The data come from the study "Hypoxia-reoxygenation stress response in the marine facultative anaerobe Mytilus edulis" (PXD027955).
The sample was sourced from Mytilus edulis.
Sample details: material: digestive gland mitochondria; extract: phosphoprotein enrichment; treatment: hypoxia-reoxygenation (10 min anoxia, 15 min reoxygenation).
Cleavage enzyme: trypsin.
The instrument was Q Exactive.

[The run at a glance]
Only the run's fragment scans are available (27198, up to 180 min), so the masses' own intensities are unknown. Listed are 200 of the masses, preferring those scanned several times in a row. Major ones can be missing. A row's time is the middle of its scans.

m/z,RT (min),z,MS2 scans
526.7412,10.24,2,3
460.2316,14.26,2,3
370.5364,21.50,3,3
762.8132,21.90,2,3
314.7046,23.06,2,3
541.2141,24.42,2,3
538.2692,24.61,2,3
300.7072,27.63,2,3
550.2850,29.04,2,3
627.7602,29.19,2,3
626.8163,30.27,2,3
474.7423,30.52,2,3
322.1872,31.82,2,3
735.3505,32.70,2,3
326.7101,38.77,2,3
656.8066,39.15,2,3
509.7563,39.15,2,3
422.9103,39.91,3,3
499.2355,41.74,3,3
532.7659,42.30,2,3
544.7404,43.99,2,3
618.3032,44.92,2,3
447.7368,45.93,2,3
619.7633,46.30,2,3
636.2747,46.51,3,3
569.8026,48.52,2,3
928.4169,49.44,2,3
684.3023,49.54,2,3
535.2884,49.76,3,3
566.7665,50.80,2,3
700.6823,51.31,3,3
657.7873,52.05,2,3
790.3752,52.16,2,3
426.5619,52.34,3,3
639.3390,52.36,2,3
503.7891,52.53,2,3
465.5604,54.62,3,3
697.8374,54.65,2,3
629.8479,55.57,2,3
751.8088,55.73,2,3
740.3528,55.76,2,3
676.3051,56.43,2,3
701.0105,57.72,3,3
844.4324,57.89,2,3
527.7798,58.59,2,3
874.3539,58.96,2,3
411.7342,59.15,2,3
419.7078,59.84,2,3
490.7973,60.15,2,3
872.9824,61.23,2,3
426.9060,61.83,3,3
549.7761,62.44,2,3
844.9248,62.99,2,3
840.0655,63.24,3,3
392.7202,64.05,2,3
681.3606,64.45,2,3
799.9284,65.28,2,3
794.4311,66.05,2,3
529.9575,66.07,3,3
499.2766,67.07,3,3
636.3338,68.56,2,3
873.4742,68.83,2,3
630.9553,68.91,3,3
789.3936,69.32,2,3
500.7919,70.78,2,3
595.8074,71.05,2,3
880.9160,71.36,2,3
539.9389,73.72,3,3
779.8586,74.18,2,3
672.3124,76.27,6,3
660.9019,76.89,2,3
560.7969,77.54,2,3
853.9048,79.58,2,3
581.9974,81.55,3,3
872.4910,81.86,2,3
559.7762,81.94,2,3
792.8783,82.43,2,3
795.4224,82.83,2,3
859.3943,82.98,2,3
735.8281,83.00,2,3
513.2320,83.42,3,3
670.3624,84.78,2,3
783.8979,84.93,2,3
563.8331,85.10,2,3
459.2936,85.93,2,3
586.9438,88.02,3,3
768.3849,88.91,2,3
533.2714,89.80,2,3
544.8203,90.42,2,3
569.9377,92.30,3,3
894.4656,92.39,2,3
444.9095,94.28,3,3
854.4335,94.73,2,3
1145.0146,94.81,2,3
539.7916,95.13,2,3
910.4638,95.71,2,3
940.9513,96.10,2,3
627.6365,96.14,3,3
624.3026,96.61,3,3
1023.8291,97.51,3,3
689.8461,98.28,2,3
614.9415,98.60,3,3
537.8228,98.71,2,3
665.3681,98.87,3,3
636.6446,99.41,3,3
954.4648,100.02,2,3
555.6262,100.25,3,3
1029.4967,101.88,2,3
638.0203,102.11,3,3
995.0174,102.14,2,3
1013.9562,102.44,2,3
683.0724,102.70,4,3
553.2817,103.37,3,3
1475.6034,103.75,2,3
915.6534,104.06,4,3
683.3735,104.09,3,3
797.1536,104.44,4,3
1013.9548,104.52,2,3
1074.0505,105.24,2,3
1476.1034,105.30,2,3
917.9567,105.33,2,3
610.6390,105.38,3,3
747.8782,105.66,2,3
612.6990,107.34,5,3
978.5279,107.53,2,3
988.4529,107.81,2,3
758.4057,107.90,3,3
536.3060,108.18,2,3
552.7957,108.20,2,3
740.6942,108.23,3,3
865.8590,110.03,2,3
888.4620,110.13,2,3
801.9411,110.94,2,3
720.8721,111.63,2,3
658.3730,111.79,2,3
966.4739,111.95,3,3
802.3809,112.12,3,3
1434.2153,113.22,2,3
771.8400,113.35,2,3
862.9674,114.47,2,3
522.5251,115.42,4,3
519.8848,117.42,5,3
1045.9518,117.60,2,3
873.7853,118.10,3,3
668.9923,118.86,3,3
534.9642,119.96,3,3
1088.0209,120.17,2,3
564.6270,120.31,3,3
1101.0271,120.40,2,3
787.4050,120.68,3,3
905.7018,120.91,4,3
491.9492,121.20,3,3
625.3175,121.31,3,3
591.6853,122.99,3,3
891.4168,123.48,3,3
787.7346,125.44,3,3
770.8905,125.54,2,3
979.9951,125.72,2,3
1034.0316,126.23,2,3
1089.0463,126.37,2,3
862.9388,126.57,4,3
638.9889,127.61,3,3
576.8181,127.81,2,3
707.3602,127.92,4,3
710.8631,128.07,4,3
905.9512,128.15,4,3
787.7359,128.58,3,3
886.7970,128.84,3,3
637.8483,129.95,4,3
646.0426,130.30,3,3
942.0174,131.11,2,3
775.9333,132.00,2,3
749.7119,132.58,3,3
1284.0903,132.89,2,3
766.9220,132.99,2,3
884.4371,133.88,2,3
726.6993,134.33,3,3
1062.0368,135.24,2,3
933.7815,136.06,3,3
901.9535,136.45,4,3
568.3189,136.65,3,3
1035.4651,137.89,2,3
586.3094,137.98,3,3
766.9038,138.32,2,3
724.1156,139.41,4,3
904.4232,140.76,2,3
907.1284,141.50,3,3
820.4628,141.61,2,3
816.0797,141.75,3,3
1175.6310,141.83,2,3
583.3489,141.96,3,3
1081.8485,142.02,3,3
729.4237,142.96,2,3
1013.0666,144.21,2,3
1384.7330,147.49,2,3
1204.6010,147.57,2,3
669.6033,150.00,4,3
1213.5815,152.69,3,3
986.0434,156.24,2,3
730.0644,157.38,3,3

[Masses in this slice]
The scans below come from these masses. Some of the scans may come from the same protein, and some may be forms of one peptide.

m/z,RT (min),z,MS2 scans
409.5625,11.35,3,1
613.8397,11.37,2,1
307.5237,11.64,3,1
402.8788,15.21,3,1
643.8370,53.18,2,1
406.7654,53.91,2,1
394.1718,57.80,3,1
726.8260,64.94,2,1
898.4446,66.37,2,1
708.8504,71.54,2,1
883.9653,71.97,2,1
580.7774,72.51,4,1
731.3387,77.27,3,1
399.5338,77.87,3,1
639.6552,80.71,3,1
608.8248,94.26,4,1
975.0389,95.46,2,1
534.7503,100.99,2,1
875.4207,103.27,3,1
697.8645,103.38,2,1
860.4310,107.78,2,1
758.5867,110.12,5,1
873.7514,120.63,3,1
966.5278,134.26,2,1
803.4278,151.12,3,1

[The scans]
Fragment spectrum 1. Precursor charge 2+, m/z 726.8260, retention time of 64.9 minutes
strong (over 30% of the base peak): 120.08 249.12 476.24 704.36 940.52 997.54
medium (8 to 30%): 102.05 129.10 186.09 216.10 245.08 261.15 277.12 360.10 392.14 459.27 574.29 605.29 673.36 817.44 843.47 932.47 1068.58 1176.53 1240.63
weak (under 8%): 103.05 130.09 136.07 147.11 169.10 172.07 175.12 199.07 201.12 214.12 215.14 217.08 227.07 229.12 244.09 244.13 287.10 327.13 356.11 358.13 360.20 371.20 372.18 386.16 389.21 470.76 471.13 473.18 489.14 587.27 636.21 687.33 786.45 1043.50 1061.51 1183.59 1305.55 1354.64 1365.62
Best candidate: FEDEDIVESQNK
Confidence in the match: very strong, 99%
Alternatives: -
What each peak is:
ion	m/z
immonium E	102.05
immonium F	120.08
y1-H2O	129.10
y1-NH3	130.09
y1	147.11
internal ES-H2O	199.07
internal DI-CO	201.12
internal SQ	216.10
internal ES	217.08
internal ED-H2O	227.07
internal DI	229.12
y2-NH3	244.13
internal ED	245.08
a2	249.12
y2	261.15
b2	277.12
internal DED	360.10
y3-H2O	371.20
y3-NH3	372.18
y3	389.21
b3	392.14
internal DEDI	473.18
y4	476.24
internal EDED	489.14
y5-H2O	587.27
y5	605.29
b5	636.21
y6-NH3	687.33
y6	704.36
y7	817.44
y8	932.47
y9-H2O	1043.50
y9	1061.51
y10	1176.53

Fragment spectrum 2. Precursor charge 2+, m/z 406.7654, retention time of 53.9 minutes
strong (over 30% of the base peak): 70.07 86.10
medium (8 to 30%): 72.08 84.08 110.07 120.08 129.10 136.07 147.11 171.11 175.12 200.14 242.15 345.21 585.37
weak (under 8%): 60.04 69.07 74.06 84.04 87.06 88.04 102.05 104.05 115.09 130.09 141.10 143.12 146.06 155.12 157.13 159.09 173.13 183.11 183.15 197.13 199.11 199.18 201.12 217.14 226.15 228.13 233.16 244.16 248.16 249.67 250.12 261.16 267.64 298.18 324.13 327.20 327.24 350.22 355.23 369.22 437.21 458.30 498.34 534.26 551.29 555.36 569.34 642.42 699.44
Best candidate: IGALIPTK
Confidence in the match: very strong, 99%
Alternatives: -
What each peak is:
ion	m/z
immonium P	70.07
immonium T	74.06
immonium K-NH3	84.08
immonium L/I	86.10
y1-H2O	129.10
y1-NH3	130.09
a2	143.12
y1	147.11
b2	171.11
internal PT	199.11
b3	242.15
y2	248.16
y3-H2O	327.20
a4	327.24
y3	345.21
b4	355.23
y4	458.30
y6	642.42
y7	699.44

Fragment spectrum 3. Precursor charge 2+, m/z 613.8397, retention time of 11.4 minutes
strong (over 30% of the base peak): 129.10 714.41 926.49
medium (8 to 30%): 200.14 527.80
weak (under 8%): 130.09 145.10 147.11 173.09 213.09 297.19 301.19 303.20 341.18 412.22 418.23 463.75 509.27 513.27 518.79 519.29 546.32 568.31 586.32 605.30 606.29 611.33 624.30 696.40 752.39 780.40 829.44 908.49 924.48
Best candidate: TAKPDPAKN[Deamidated]GVK
Confidence in the match: very strong, 99%
Alternatives: -
What each peak is:
ion	m/z
y1-H2O	129.10
y1-NH3	130.09
a2	145.10
y1	147.11
b2	173.09
internal AK	200.14
internal PD	213.09
internal AKP	297.19
b3	301.19
y3	303.20
b7 2+	341.18
internal AKPD	412.22
y4	418.23
y9 2+	463.75
internal PDPAK	509.27
b5	513.27
y10-H2O 2+	518.79
y10-H2O 2+ isotope	519.29
y10 2+	527.80
y5	546.32
internal PAKN[Deamidated]GV	568.31
internal PDPAKN[Deamidated]	624.30
y7	714.41
y8	829.44
y9-H2O	908.49
b9	924.48
y9	926.49

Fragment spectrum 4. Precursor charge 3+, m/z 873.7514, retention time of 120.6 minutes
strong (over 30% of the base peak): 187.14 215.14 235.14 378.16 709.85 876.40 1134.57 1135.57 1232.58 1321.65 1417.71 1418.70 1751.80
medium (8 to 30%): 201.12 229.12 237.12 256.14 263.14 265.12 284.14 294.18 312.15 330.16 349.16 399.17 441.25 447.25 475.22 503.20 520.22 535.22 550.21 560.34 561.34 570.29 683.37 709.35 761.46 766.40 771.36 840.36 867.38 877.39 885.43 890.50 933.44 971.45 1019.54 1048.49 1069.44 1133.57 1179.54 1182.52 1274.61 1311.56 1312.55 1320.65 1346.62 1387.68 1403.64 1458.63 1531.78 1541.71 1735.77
Best candidate: YVDLTYIPNHGNPSYSDIEFFK
Confidence in the match: very strong, 99%
Alternatives: -
What each peak is:
ion	m/z
a2	235.14
b2	263.14
y2	294.18
internal DLT-H2O	312.15
internal DLT	330.16
internal PNH	349.16
b3	378.16
y3	441.25
internal PNHGN	520.22
internal PSYSD	550.21
y4	570.29
y5	683.37
y15-H2O 2+	867.38
y15 2+	876.40
y7	885.43
y8	1048.49
y10	1232.58
y11	1346.62
b12	1387.68
y12	1403.64
y15	1751.80

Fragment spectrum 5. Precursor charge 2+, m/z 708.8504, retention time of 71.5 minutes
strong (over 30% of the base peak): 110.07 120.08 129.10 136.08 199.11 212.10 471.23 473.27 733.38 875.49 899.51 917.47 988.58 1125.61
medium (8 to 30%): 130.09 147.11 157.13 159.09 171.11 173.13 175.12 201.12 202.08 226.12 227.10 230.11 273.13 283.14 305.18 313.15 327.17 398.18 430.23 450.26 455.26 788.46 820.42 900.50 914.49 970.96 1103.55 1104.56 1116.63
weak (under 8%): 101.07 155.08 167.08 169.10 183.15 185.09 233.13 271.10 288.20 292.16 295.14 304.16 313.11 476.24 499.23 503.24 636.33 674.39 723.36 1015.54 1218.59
Best candidate: TPNWPSPYPAGTK isolated at M+1
Confidence in the match: very strong, 99%
Alternatives: -
What each peak is:
ion	m/z
y1-H2O	129.10
y1-NH3	130.09
immonium Y	136.08
y1	147.11
immonium W	159.09
a2	171.11
b2	199.11
internal AGT-H2O	212.10
internal PAG	226.12
internal AGT	230.11
b3-H2O	295.14
y3	305.18
b3	313.15
internal PAGT	327.17
internal PNW	398.18
y5-H2O	455.26
a4	471.23
y5	473.27
b4	499.23
y6	636.33
y7	733.38
y8	820.42
y9	917.47
y10	1103.55
y10 isotope	1104.56

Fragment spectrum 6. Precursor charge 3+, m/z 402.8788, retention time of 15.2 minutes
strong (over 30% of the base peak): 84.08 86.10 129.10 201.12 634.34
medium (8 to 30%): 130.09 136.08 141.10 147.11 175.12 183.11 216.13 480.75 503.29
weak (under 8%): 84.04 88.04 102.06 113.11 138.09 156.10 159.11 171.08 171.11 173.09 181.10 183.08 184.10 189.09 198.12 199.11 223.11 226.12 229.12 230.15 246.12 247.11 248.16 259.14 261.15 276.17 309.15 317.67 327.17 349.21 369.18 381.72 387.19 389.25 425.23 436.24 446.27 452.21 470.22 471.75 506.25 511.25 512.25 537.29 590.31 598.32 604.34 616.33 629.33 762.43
Best candidate: DLESKPTSTTK
Confidence in the match: very strong, 99%
Alternatives: -
What each peak is:
ion	m/z
immonium E-H2O	84.04
immonium K-NH3	84.08
immonium L/I	86.10
a1	88.04
immonium E	102.06
y1-H2O	129.10
y1-NH3	130.09
y1	147.11
internal TS-H2O	171.08
internal PT-CO	171.11
internal PT-H2O	181.10
internal TS	189.09
internal SK-H2O	198.12
internal PT	199.11
a2	201.12
internal SK	216.13
b2	229.12
y2-H2O	230.15
y2	248.16
y6 2+	317.67
y3	349.21
y7 2+	381.72
internal PTST	387.19
y8 2+	425.23
y4	436.24
y9-H2O 2+	480.75
y5	537.29
y6-H2O	616.33
y6	634.34
y7	762.43

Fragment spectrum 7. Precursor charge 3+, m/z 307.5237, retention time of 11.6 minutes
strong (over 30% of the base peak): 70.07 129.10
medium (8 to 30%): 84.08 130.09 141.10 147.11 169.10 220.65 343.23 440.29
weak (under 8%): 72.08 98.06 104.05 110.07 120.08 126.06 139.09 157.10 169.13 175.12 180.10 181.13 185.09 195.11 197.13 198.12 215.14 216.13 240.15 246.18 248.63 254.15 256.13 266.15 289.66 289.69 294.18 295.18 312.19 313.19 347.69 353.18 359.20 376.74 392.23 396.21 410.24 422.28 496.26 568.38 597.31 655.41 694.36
Best candidate: PAPSKPPVK
Confidence in the match: very strong, 99%
Alternatives: -
What each peak is:
ion	m/z
immonium P	70.07
immonium V	72.08
immonium K-NH3	84.08
y1-H2O	129.10
y1-NH3	130.09
a2	141.10
y1	147.11
internal PS-CO	157.10
b2	169.10
internal PV-CO	169.13
internal PS	185.09
internal PP	195.11
internal PV	197.13
internal SK-H2O	198.12
internal SK	216.13
y4 2+	220.65
y2	246.18
internal APS	256.13
b3	266.15
b6 2+	289.66
internal PPV	294.18
internal PSK-H2O	295.18
internal PSK	313.19
y3	343.23
b4	353.18
y7 2+	376.74
internal PSKP	410.24
y4-H2O	422.28
y4	440.29
y5	568.38
y6	655.41

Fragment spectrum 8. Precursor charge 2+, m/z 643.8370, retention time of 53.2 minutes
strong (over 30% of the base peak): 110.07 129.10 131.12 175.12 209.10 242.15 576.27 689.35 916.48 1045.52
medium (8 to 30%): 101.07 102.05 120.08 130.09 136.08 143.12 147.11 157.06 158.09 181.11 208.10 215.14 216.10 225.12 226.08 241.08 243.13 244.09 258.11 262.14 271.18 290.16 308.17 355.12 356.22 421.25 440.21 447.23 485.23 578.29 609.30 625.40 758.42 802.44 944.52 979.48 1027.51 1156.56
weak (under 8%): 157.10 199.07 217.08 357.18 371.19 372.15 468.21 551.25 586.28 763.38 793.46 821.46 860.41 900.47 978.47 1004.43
Best candidate: IQENIIESQGR
Confidence in the match: very strong, 99%
Alternatives: -
What each peak is:
ion	m/z
immonium Q	101.07
immonium E	102.05
y1-NH3	158.09
y1	175.12
internal ES-H2O	199.07
internal IE-CO	215.14
internal SQ	216.10
internal ES	217.08
b2-NH3	225.12
internal EN-H2O	226.08
b2	242.15
internal IE	243.13
internal EN	244.09
internal QE	258.11
internal IIE	356.22
internal ENI	357.18
b3	371.19
internal QEN	372.15
y4	447.23
b4-NH3	468.21
b4	485.23
y5	576.27
y10-H2O 2+	578.29
y6	689.35
y7	802.44
y8	916.48
y9-H2O	1027.51
y9	1045.52
y10-NH3	1156.56

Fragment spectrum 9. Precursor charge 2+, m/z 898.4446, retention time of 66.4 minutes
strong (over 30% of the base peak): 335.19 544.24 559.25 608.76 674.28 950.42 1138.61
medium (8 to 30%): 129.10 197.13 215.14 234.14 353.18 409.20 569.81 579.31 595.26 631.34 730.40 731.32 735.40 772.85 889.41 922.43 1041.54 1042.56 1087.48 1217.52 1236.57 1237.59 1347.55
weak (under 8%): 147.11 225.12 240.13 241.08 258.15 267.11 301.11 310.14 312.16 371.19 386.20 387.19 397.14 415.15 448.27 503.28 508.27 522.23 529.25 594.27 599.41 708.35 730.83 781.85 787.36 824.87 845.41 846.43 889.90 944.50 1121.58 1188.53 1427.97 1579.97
Best candidate: EIQGDNPPDVVQVQEK isolated at M+1
Confidence in the match: strong, 85%
Alternatives: EIQGDN[Deamidated]PPDVVQVQEK, very weak, 15%
The extra dalton could be deamidation or an isotope peak.
What each peak is (best match):
ion	m/z
y1-H2O	129.10
y1	147.11
a2	215.14
b2-H2O	225.12
y2-H2O	258.15
internal QGD	301.11
internal PPD	310.14
b3-H2O	353.18
b3	371.19
y3-H2O	386.20
y3-NH3	387.19
internal PPDV	409.20
internal QGDN	415.15
y4	503.28
internal PPDVV	508.27
y10 2+	569.81
y5	631.34
y6	730.40
prec-NH3 2+	889.41
y8	944.50
y9	1041.54
y10-NH3	1121.58
y10	1138.61

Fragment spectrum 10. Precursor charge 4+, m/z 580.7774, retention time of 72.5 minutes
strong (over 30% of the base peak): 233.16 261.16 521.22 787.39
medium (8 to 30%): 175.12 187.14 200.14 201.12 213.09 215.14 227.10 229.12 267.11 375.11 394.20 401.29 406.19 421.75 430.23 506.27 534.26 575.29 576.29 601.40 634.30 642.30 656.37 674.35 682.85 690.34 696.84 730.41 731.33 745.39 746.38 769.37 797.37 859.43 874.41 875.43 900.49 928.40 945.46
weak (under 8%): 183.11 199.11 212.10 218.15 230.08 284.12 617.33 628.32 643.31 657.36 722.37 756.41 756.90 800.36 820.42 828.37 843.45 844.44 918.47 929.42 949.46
Best candidate: KSTEYIHPEIGHMYLN[Deamidated]GSDK
Confidence in the match: strong, 90%
Alternatives: -
What each peak is:
ion	m/z
b2-NH3	199.11
internal N[Deamidated]GSD	375.11
y4	406.19
y5	521.22
b9-H2O 2+	534.26
b11 2+	628.32
y6	634.30
b12 2+	696.84
b6	722.37
y13 2+	731.33
y7	797.37
b7	859.43
y8	928.40
y16-NH3 2+	929.42

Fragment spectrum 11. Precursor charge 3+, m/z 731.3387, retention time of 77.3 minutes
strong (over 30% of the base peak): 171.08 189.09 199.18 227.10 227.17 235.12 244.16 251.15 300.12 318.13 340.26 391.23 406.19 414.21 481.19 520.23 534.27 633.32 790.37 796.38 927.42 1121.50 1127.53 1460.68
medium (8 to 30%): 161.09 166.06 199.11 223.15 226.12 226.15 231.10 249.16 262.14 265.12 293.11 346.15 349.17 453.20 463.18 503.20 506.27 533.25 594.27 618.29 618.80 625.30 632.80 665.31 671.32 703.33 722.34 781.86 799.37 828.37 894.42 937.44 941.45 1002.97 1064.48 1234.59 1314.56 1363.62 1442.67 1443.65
Best candidate: STEYIHPEIGHMYLNGSDK isolated at M+1
Confidence in the match: very strong, 99%
Alternatives: -
What each peak is:
ion	m/z
a2	161.09
b2-H2O	171.08
b2	189.09
internal PE-CO	199.11
internal IH-CO	223.15
internal PE	227.10
internal TE	231.10
internal HP	235.12
internal IH	251.15
y2	262.14
internal EY-CO	265.12
internal EY	293.11
b3-H2O	300.12
b3	318.13
y3	349.17
y4	406.19
internal YIH	414.21
a4	453.20
b4-H2O	463.18
b4	481.19
y5	520.23
internal PEIGH	534.27
b5	594.27
y16 3+	625.30
b11 2+	632.80
y6	633.32
internal PEIGHM	665.31
y13-NH3 2+	722.34
y14-H2O 2+	790.37
y7	796.38
y14 2+	799.37
y8	927.42
y16 2+	937.44
y9	1064.48
y10	1121.50
b10	1127.53
y11	1234.59
y12	1363.62
y13-H2O	1442.67
y13-NH3	1443.65
y13	1460.68

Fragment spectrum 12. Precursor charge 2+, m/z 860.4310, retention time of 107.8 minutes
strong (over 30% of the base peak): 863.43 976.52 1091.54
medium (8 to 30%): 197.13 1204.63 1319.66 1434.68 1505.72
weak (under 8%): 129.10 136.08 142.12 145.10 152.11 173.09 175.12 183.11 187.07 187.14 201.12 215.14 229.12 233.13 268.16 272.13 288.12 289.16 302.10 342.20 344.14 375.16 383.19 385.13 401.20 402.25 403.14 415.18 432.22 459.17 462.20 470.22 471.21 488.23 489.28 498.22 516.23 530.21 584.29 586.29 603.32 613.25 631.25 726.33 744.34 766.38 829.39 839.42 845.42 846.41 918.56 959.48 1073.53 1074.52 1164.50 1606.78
Best candidate: LTADDLDLPYNSLNR
Confidence in the match: very strong, 99%
Alternatives: -
What each peak is:
ion	m/z
immonium Y	136.08
internal TA-CO	145.10
internal TA	173.09
y1	175.12
internal SL-H2O	183.11
internal AD	187.07
a2	187.14
b2-H2O	197.13
internal SL	201.12
b2	215.14
internal DL	229.12
b3-H2O	268.16
y2-NH3	272.13
internal TAD	288.12
y2	289.16
internal ADD	302.10
internal LDL	342.20
internal DDL	344.14
internal PYN	375.16
b4-H2O	383.19
b4	401.20
y3	402.25
internal TADD	403.14
internal ADDL	415.18
y7 2+	432.22
internal DDLD	459.17
internal PYNS	462.20
a5	488.23
y4	489.28
b5-H2O	498.22
b5	516.23
y5-NH3	586.29
y5	603.32
b7-H2O	726.33
b7	744.34
y6	766.38
b8-H2O	839.42
y7-H2O	845.42
y7-NH3	846.41
y7	863.43
y8-NH3	959.48
y8	976.52
y9-H2O	1073.53
y9-NH3	1074.52
y9	1091.54
y10	1204.63
y11	1319.66
y12	1434.68
y13	1505.72
y14	1606.78

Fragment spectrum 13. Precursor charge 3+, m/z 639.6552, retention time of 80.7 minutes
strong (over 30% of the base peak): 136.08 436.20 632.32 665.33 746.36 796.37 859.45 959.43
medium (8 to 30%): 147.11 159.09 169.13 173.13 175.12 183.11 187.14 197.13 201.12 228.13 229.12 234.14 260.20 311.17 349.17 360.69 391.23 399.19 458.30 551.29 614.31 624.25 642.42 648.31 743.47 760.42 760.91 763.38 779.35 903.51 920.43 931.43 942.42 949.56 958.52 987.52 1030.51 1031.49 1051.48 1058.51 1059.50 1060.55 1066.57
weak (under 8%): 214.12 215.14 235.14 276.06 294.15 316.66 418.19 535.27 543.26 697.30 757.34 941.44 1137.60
Best candidate: VGHGSLNMYVLNPVSDSK
Confidence in the match: very strong, 99%
Alternatives: -
What each peak is:
ion	m/z
immonium Y	136.08
y1	147.11
internal PV-CO	169.13
internal SL-CO	173.13
internal SL-H2O	183.11
internal PV	197.13
internal SL	201.12
internal LN	228.13
y2	234.14
internal NPV	311.17
y6 2+	316.66
y3	349.17
internal PVSD	399.19
y4-H2O	418.19
y4	436.20
y5	535.27
b6	551.29
y6-H2O	614.31
y6	632.32
b7-NH3	648.31
b7	665.33
y7	746.36
b8-NH3	779.35
b8	796.37
y8	859.45
y9	958.52
b9	959.43
a10	1030.51
b10	1058.51

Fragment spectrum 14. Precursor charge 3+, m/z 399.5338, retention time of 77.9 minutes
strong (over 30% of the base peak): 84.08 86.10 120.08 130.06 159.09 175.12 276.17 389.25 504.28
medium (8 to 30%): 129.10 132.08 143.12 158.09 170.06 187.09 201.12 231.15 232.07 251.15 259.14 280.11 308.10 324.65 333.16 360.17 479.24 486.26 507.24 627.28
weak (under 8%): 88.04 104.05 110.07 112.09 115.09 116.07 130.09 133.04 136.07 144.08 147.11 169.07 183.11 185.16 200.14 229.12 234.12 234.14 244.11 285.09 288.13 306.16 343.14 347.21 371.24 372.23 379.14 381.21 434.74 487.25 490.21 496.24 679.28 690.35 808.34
Best candidate: KAC[Carbamidomethyl]FWDLTR
Confidence in the match: very strong, 99%
Alternatives: -
What each peak is:
ion	m/z
immonium K-NH3	84.08
immonium L/I	86.10
immonium D	88.04
immonium R-NH3	112.09
immonium F	120.08
immonium C(cam)	133.04
y1-NH3	158.09
immonium W	159.09
y1	175.12
b2-NH3	183.11
b2	200.14
internal DL-CO	201.12
internal DL	229.12
internal AC[Carbamidomethyl]	232.07
y2-NH3	259.14
y2	276.17
internal C[Carbamidomethyl]F-CO	280.11
internal C[Carbamidomethyl]F	308.10
b3-NH3	343.14
b3	360.17
y3-H2O	371.24
internal AC[Carbamidomethyl]F	379.14
y3	389.25
a4	479.24
y4-H2O	486.26
y4-NH3	487.25
b4-NH3	490.21
y4	504.28
b4	507.24
y5	690.35
b6	808.34

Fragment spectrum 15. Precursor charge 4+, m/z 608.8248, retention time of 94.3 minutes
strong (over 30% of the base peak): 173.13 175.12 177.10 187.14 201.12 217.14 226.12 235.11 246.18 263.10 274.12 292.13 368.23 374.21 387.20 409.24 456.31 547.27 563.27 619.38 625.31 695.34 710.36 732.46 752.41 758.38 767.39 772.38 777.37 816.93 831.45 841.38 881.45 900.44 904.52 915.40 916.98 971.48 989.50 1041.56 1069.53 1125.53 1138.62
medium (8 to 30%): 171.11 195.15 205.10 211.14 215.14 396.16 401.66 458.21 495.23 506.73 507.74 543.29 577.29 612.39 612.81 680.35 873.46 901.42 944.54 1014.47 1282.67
Best candidate: GPAGLGFSIVGGHGSPHGDLPIYVK
Confidence in the match: very strong, 99%
Alternatives: -
What each peak is:
ion	m/z
b3	226.12
y2	246.18
internal GFS-H2O	274.12
internal GFS	292.13
internal PIY	374.21
y3	409.24
internal PAGLGF	543.29
y5	619.38
y13 2+	710.36
y6	732.46
y15-H2O 2+	758.38
y15 2+	767.39
y16 2+	816.93
y17 2+	873.46
y8	904.52
y18 2+	916.98
y9	1041.56
y10	1138.62
y12	1282.67

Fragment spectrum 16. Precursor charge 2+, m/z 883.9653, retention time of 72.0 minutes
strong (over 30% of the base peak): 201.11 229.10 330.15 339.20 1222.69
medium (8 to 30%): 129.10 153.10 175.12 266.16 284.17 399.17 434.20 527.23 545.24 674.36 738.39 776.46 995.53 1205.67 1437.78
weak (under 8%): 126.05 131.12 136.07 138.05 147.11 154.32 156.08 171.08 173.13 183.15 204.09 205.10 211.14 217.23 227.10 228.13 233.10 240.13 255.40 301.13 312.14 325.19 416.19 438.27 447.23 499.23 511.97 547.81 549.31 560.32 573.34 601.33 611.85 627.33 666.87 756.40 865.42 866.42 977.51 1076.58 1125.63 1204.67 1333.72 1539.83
Best candidate: PMTSQPLQPINLYHK
Confidence in the match: very strong, 99%
Alternatives: -
What each peak is:
ion	m/z
y1-H2O	129.10
immonium Y	136.07
y1	147.11
internal PL-CO	183.15
a2	201.11
internal MT-CO	205.10
internal PL	211.14
internal IN	228.13
b2	229.10
internal MT	233.10
y2-H2O	266.16
y2	284.17
internal YH	301.13
b3-H2O	312.14
internal PIN	325.19
b3	330.15
internal QPL	339.20
b4-H2O	399.17
internal PINL	438.27
y3	447.23
b5-H2O	527.23
b5	545.24
y4	560.32
internal PINLY	601.33
y10 2+	611.85
y5	674.36
internal PINLYH	738.39
b8-H2O	865.42
y8-NH3	995.53
y9	1125.63
y10-NH3	1205.67
y10	1222.69
y11-NH3	1333.72
y12	1437.78

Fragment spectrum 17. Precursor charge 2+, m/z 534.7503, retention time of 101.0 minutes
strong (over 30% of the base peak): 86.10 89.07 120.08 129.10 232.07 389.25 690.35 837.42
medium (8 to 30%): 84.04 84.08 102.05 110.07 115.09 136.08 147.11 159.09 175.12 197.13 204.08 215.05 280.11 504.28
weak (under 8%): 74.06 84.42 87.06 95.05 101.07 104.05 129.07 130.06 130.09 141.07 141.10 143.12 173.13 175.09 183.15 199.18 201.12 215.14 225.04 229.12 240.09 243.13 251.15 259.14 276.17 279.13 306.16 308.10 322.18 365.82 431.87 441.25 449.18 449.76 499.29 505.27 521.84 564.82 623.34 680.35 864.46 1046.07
Relative to scan 14, the neutral mass is about 128.09 Da lighter. Recurring here: that scan's y1, y2, y3, y4 and y5. Moved by the same mass: scan 14's b3 to 232.07 (b2 here).
Best candidate: AC[Carbamidomethyl]FWDLTR
Confidence in the match: very strong, 99%
Alternatives: -
What each peak is:
ion	m/z
immonium T	74.06
immonium L/I	86.10
immonium F	120.08
immonium W	159.09
y1	175.12
internal LT-H2O	197.13
internal DL-CO	201.12
a2	204.08
internal LT	215.14
internal DL	229.12
b2	232.07
y2-NH3	259.14
y2	276.17
internal C[Carbamidomethyl]F-CO	280.11
internal C[Carbamidomethyl]F	308.10
y3	389.25
internal FWD	449.18
y4	504.28
y5	690.35
y6	837.42

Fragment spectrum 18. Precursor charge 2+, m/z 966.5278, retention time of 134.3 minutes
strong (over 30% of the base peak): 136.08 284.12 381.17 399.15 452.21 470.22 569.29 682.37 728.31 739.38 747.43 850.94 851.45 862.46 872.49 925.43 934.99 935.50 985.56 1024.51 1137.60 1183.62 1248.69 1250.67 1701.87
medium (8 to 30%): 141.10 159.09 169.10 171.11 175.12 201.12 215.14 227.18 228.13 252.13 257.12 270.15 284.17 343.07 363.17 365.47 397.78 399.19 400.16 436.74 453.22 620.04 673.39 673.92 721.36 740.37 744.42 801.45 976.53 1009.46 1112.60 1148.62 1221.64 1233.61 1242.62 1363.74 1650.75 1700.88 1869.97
Best candidate: [Gln->pyro-Glu]-QVSTAVLLIVGEPATADHK
Confidence in the match: very strong, 99%
Alternatives: -
What each peak is:
ion	m/z
a3	270.15
internal GEP	284.12
y2	284.17
b4-H2O	381.17
b4	399.19
b5-H2O	452.21
b5	470.22
b6	569.29
y13-H2O 2+	673.39
b7	682.37
y7-H2O	721.36
y7	739.38
y9	925.43
y10	1024.51
y11	1137.60
y12	1250.67
y13	1363.74

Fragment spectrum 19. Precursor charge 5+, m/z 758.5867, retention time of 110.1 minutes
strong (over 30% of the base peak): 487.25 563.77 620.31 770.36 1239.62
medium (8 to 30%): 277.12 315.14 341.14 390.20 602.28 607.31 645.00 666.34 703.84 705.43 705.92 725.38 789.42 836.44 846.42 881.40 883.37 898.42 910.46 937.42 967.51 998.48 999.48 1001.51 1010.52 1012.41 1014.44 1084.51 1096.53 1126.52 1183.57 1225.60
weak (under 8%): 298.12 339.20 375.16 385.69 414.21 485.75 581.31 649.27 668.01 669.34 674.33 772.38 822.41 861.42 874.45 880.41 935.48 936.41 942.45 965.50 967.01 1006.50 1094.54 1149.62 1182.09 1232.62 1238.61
Best candidate: HLSEHGSLHQIPIQNQLSVC[Carbamidomethyl]TLLVWQPADPNEK
Confidence in the match: very strong, 99%
Alternatives: -
What each peak is:
ion	m/z
internal WQ	315.14
internal QIP	339.20
internal PNE	341.14
y7 2+	385.69
y3	390.20
internal VWQ	414.21
y4	487.25
b10 2+	563.77
internal PIQNQ	581.31
y5	602.28
b16 3+	607.31
b11 2+	620.31
b17 3+	645.00
b13 2+	725.38
y7	770.36
b14 2+	789.42
b15 2+	846.42
b8	861.42
y8-H2O	880.41
y8-NH3	881.40
y8	898.42
b16 2+	910.46
b17 2+	967.01
b17 2+ isotope	967.51
b9	998.48
b9 isotope	999.48
b18-H2O 2+	1001.51
b18 2+	1010.52
y9	1084.51
b10	1126.52
b21-NH3 2+	1182.09
y10	1183.57
b22-NH3 2+	1238.61
b11	1239.62

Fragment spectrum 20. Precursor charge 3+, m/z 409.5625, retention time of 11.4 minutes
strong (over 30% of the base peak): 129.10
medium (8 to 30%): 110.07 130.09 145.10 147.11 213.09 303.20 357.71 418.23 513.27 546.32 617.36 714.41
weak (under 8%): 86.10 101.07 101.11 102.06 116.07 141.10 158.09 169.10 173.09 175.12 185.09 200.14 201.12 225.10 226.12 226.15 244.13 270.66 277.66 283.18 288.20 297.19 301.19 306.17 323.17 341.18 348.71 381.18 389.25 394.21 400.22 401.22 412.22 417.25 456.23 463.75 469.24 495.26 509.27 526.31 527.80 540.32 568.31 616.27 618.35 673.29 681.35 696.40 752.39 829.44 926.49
Same neutral mass as scan 3, at another charge and at about the same time. Recurring here: scan 3's y3, y4, y5, y7, y8, y9, y9 2+ and y10 2+.
Best candidate: TAKPDPAKN[Deamidated]GVK
Confidence in the match: strong, 95%
Alternatives: -
What each peak is:
ion	m/z
immonium K	101.11
y1-H2O	129.10
y1-NH3	130.09
internal PA-CO	141.10
a2	145.10
y1	147.11
internal PA	169.10
b2	173.09
internal PD-CO	185.09
internal AK	200.14
internal PD	213.09
internal KP	226.15
internal KN[Deamidated]	244.13
b3-H2O	283.18
internal AKP	297.19
b3	301.19
y3	303.20
b7 2+	341.18
y7 2+	357.71
internal PDPA	381.18
y4-H2O	400.22
internal AKPD	412.22
y4	418.23
y9 2+	463.75
internal PAKN[Deamidated]G	469.24
b5-H2O	495.26
internal PDPAK	509.27
b5	513.27
y10 2+	527.80
y5	546.32
internal PAKN[Deamidated]GV	568.31
y6	617.36
b7	681.35
y7	714.41
y8	829.44
y9	926.49

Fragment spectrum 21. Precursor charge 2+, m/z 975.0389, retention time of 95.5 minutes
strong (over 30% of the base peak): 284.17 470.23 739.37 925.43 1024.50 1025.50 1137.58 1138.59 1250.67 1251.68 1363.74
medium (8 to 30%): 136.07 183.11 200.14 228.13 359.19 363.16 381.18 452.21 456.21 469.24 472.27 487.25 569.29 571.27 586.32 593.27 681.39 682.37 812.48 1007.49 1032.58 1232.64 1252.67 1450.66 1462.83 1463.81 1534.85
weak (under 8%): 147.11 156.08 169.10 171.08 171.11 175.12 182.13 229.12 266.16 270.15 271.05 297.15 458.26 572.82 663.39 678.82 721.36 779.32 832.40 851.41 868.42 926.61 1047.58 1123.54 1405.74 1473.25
Relative to scan 18, the neutral mass is about 17.02 Da heavier. Recurring here: scan 18's y2, y7, y9, y10, y11, y12 and y13. Moved by the same mass: scan 18's b5 to 487.25, b6 to 586.32.
Best candidate: QVSTAVLLIVGEPATADHK
Confidence in the match: strong, 95%
Alternatives: -
What each peak is:
ion	m/z
y1	147.11
internal PA	169.10
internal AV	171.11
a2	200.14
b2	228.13
y2-H2O	266.16
internal PAT	270.15
y2	284.17
b3-H2O	297.15
internal VSTA	359.19
internal PATAD	456.21
b5-H2O	469.24
y4	470.23
b5	487.25
y11 2+	569.29
y5	571.27
b6	586.32
internal PATADH	593.27
b7-H2O	681.39
y13 2+	682.37
y7-H2O	721.36
y7	739.37
b8	812.48
y8	868.42
y9	925.43
y10	1024.50
y10 isotope	1025.50
y11	1137.58
y11 isotope	1138.59
y12-H2O	1232.64
y12	1250.67
y12 isotope	1251.68
y13	1363.74
y14	1462.83

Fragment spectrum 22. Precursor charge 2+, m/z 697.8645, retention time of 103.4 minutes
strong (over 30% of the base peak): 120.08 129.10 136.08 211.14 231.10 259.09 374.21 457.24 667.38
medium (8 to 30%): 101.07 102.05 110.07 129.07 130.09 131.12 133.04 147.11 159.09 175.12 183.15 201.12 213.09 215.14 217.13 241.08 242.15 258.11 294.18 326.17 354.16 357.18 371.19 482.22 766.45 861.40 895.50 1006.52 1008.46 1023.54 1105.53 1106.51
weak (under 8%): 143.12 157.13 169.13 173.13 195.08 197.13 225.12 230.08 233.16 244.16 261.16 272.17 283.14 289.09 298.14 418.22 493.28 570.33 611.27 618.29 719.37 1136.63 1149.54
Best candidate: EELQEVPLYFK
Confidence in the match: very strong, 99%
Alternatives: -
What each peak is:
ion	m/z
immonium Q	101.07
a1	102.05
immonium F	120.08
y1-H2O	129.10
y1-NH3	130.09
immonium Y	136.08
y1	147.11
internal VP-CO	169.13
internal PL-CO	183.15
internal VP	197.13
internal PL	211.14
a2	231.10
b2-H2O	241.08
internal LQ	242.15
internal QE	258.11
b2	259.09
y2	294.18
internal EVP	326.17
b3-H2O	354.16
internal QEV	357.18
internal ELQ	371.19
internal PLY	374.21
y3	457.24
b4-H2O	482.22
y4	570.33
b5-H2O	611.27
y5	667.38
y6	766.45
y7	895.50
y8-NH3	1006.52
y8	1023.54
y9	1136.63

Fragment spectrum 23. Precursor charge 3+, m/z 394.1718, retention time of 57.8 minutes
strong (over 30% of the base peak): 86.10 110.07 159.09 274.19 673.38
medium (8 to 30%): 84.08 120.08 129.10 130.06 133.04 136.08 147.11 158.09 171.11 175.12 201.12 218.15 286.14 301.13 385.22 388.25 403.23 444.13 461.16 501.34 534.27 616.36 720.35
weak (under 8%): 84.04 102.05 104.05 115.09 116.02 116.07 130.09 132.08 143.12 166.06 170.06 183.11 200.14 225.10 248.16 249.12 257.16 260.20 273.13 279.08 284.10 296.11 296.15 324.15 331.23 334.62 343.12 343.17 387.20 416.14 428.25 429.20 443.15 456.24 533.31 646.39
Best candidate: C[Carbamidomethyl]YHWMEVR
Confidence in the match: very strong, 99%
Alternatives: -
What each peak is:
ion	m/z
immonium E-H2O	84.04
immonium E	102.05
immonium M	104.05
immonium H	110.07
a1	133.04
immonium Y	136.08
y1-NH3	158.09
immonium W	159.09
y1	175.12
y2-NH3	257.16
y2	274.19
a2	296.11
y3-H2O	385.22
y3	403.23
y6 2+	429.20
b3-H2O	443.15
b3	461.16
y4	534.27
y5	720.35
Apparently also in the isolation window: IGDLGIAK (2+), giving y1 147.11, b2 171.11, y2 218.15, b3 286.14, y3 331.23, y4 388.25, b5 456.24, y5 501.34, y6 616.36, y7 673.38

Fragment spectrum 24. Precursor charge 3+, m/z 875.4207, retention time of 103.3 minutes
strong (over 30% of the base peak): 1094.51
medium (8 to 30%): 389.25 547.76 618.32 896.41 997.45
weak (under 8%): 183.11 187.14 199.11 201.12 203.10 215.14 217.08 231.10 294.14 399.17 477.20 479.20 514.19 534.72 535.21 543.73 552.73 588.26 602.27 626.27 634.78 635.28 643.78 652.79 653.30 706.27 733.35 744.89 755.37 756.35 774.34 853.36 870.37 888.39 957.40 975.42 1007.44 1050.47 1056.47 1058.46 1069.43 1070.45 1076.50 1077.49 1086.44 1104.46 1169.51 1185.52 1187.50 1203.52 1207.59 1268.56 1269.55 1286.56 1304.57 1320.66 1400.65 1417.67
Best candidate: ETWDNKNSEVTLIPTYDNDTLR
Confidence in the match: very strong, 99%
Alternatives: -
What each peak is:
ion	m/z
internal VT-H2O	183.11
internal TL-CO	187.14
internal PT	199.11
internal VT	201.12
a2	203.10
internal TL	215.14
internal SE	217.08
b2	231.10
y3	389.25
b3-H2O	399.17
internal PTYD	477.20
b8-H2O 2+	479.20
b4-H2O	514.19
b9-H2O 2+	543.73
y9 2+	547.76
b9 2+	552.73
b10 2+	602.27
y5	618.32
b11-H2O 2+	643.78
b11 2+	652.79
internal PTYDND	706.27
y6	733.35
b6	774.34
b7-H2O	870.37
b7	888.39
y7	896.41
b8-H2O	957.40
b8	975.42
y8	997.45
y9-H2O	1076.50
y9-NH3	1077.49
b9-H2O	1086.44
y9	1094.51
b9	1104.46
b10-H2O	1185.52
b10	1203.52
y10	1207.59
b11-H2O	1286.56
b11	1304.57
y11	1320.66
b12	1417.67

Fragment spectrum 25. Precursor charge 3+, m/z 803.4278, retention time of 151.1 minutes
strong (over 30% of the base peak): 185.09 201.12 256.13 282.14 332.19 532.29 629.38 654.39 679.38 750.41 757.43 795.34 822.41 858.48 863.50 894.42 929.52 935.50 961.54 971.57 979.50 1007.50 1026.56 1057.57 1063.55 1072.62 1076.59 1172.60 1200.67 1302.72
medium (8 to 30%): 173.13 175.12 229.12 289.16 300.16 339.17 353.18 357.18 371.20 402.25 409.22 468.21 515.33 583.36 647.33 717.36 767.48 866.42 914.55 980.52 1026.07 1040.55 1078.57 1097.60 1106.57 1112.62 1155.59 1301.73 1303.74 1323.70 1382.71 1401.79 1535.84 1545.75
Best candidate: SLDNVHGVLQFTAYIASFINAK
Confidence in the match: strong, 90%
Alternatives: -
What each peak is:
ion	m/z
a2	173.13
b2	201.12
y3	332.19
b10 2+	532.29
b12-H2O 2+	647.33
y6	679.38
y7	750.41
b8	822.41
y8	863.50
b9	935.50
y9	1026.56
b10	1063.55
y10	1097.60
b13	1382.71
b14	1545.75
Apparently also in the isolation window: EVAAFAQFGSDLDQATQNLLNR (3+), giving y1 175.12, b2 229.12, y2 289.16, b3 300.16, y3 402.25, y4 515.33, y5 629.38, y6 757.43, y7 858.48, y8 929.52, y9 1057.57, y10 1172.60

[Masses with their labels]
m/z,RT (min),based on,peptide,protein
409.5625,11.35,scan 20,TAKPDPAKN[Deamidated]GVK,"Microtubule-associated protein futsch,Electromotor neuron-associated protein 2 (A0A8S3TQ29)"
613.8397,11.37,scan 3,TAKPDPAKN[Deamidated]GVK,"Microtubule-associated protein futsch,Electromotor neuron-associated protein 2 (A0A8S3TQ29)"
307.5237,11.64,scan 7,PAPSKPPVK,"Microtubule-associated protein futsch,Electromotor neuron-associated protein 2 (A0A8S3TQ29)"
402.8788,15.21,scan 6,DLESKPTSTTK,"Microtubule-associated protein futsch,Electromotor neuron-associated protein 2 (A0A8S3TQ29)"
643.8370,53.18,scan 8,IQENIIESQGR,"Microtubule-associated protein futsch,Electromotor neuron-associated protein 2 (A0A8S3TQ29)"
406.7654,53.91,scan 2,IGALIPTK,tRNA (guanine(26)-N(2))-dimethyltransferase (A0A8S3TFV9)
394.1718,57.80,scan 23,C[Carbamidomethyl]YHWMEVR,Uncharacterized protein (A0A8S3UTK3)
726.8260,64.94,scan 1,FEDEDIVESQNK,"Microtubule-associated protein futsch,Electromotor neuron-associated protein 2 (A0A8S3TQ29)"
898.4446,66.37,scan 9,EIQGDNPPDVVQVQEK isolated at M+1,"Microtubule-associated protein futsch,Electromotor neuron-associated protein 2 (A0A8S3TQ29)"
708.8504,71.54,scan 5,TPNWPSPYPAGTK isolated at M+1,Uncharacterized protein (A0A8S3UTK3)
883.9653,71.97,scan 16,PMTSQPLQPINLYHK,"Microtubule-associated protein futsch,Electromotor neuron-associated protein 2 (A0A8S3TQ29)"
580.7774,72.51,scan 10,KSTEYIHPEIGHMYLN[Deamidated]GSDK,"Microtubule-associated protein futsch,Electromotor neuron-associated protein 2 (A0A8S3TQ29)"
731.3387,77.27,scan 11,STEYIHPEIGHMYLNGSDK isolated at M+1,"Microtubule-associated protein futsch,Electromotor neuron-associated protein 2 (A0A8S3TQ29)"
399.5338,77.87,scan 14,KAC[Carbamidomethyl]FWDLTR,"Microtubule-associated protein futsch,Electromotor neuron-associated protein 2 (A0A8S3TQ29)"
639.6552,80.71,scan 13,VGHGSLNMYVLNPVSDSK,"Microtubule-associated protein futsch,Electromotor neuron-associated protein 2 (A0A8S3TQ29)"
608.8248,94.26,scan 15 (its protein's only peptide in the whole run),GPAGLGFSIVGGHGSPHGDLPIYVK,MPDZ (A0A8S3UTV9) (rests on one peptide)
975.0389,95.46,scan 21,QVSTAVLLIVGEPATADHK,"Microtubule-associated protein futsch,Electromotor neuron-associated protein 2 (A0A8S3TQ29)"
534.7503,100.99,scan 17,AC[Carbamidomethyl]FWDLTR,"Microtubule-associated protein futsch,Electromotor neuron-associated protein 2 (A0A8S3TQ29)"
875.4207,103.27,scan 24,ETWDNKNSEVTLIPTYDNDTLR,"Microtubule-associated protein futsch,Electromotor neuron-associated protein 2 (A0A8S3TQ29)"
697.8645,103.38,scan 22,EELQEVPLYFK,tRNA (guanine(26)-N(2))-dimethyltransferase (A0A8S3TFV9)
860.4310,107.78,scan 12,LTADDLDLPYNSLNR,Uncharacterized protein (A0A8S3UTK3)
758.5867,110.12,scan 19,HLSEHGSLHQIPIQNQLSVC[Carbamidomethyl]TLLVWQPADPNEK,"Microtubule-associated protein futsch,Electromotor neuron-associated protein 2 (A0A8S3TQ29)"
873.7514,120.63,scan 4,YVDLTYIPNHGNPSYSDIEFFK,"Microtubule-associated protein futsch,Electromotor neuron-associated protein 2 (A0A8S3TQ29)"
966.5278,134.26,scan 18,[Gln->pyro-Glu]-QVSTAVLLIVGEPATADHK,"Microtubule-associated protein futsch,Electromotor neuron-associated protein 2 (A0A8S3TQ29)"
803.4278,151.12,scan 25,SLDNVHGVLQFTAYIASFINAK,"Microtubule-associated protein futsch,Electromotor neuron-associated protein 2 (A0A8S3TQ29)"

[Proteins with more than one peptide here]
- Scans 1, 3, 4, 6, 7, 8, 9, 10, 11, 13, 14, 16, 17, 18, 19, 20, 21, 24 and 25: 17 peptides of Microtubule-associated protein futsch,Electromotor neuron-associated protein 2 (MEDL_48354, A0A8S3TQ29). These scans cover residues 17-35, 197-218, 269-277, 305-324, 369-401, 413-445, 482-492, 500-508, 893-931, 1217-1228, 1302-1323 and 1350-1371 of its 1413 residues.
- Scans 2 and 22: 2 peptides of tRNA (guanine(26)-N(2))-dimethyltransferase (MEDL_42057, A0A8S3TFV9). These scans cover residues 363-370 and 441-451 of its 696 residues.
- Scans 5, 12 and 23: 3 peptides of Uncharacterized protein (MEDL_60639, A0A8S3UTK3). These scans cover residues 174-186 and 201-223 of its 432 residues.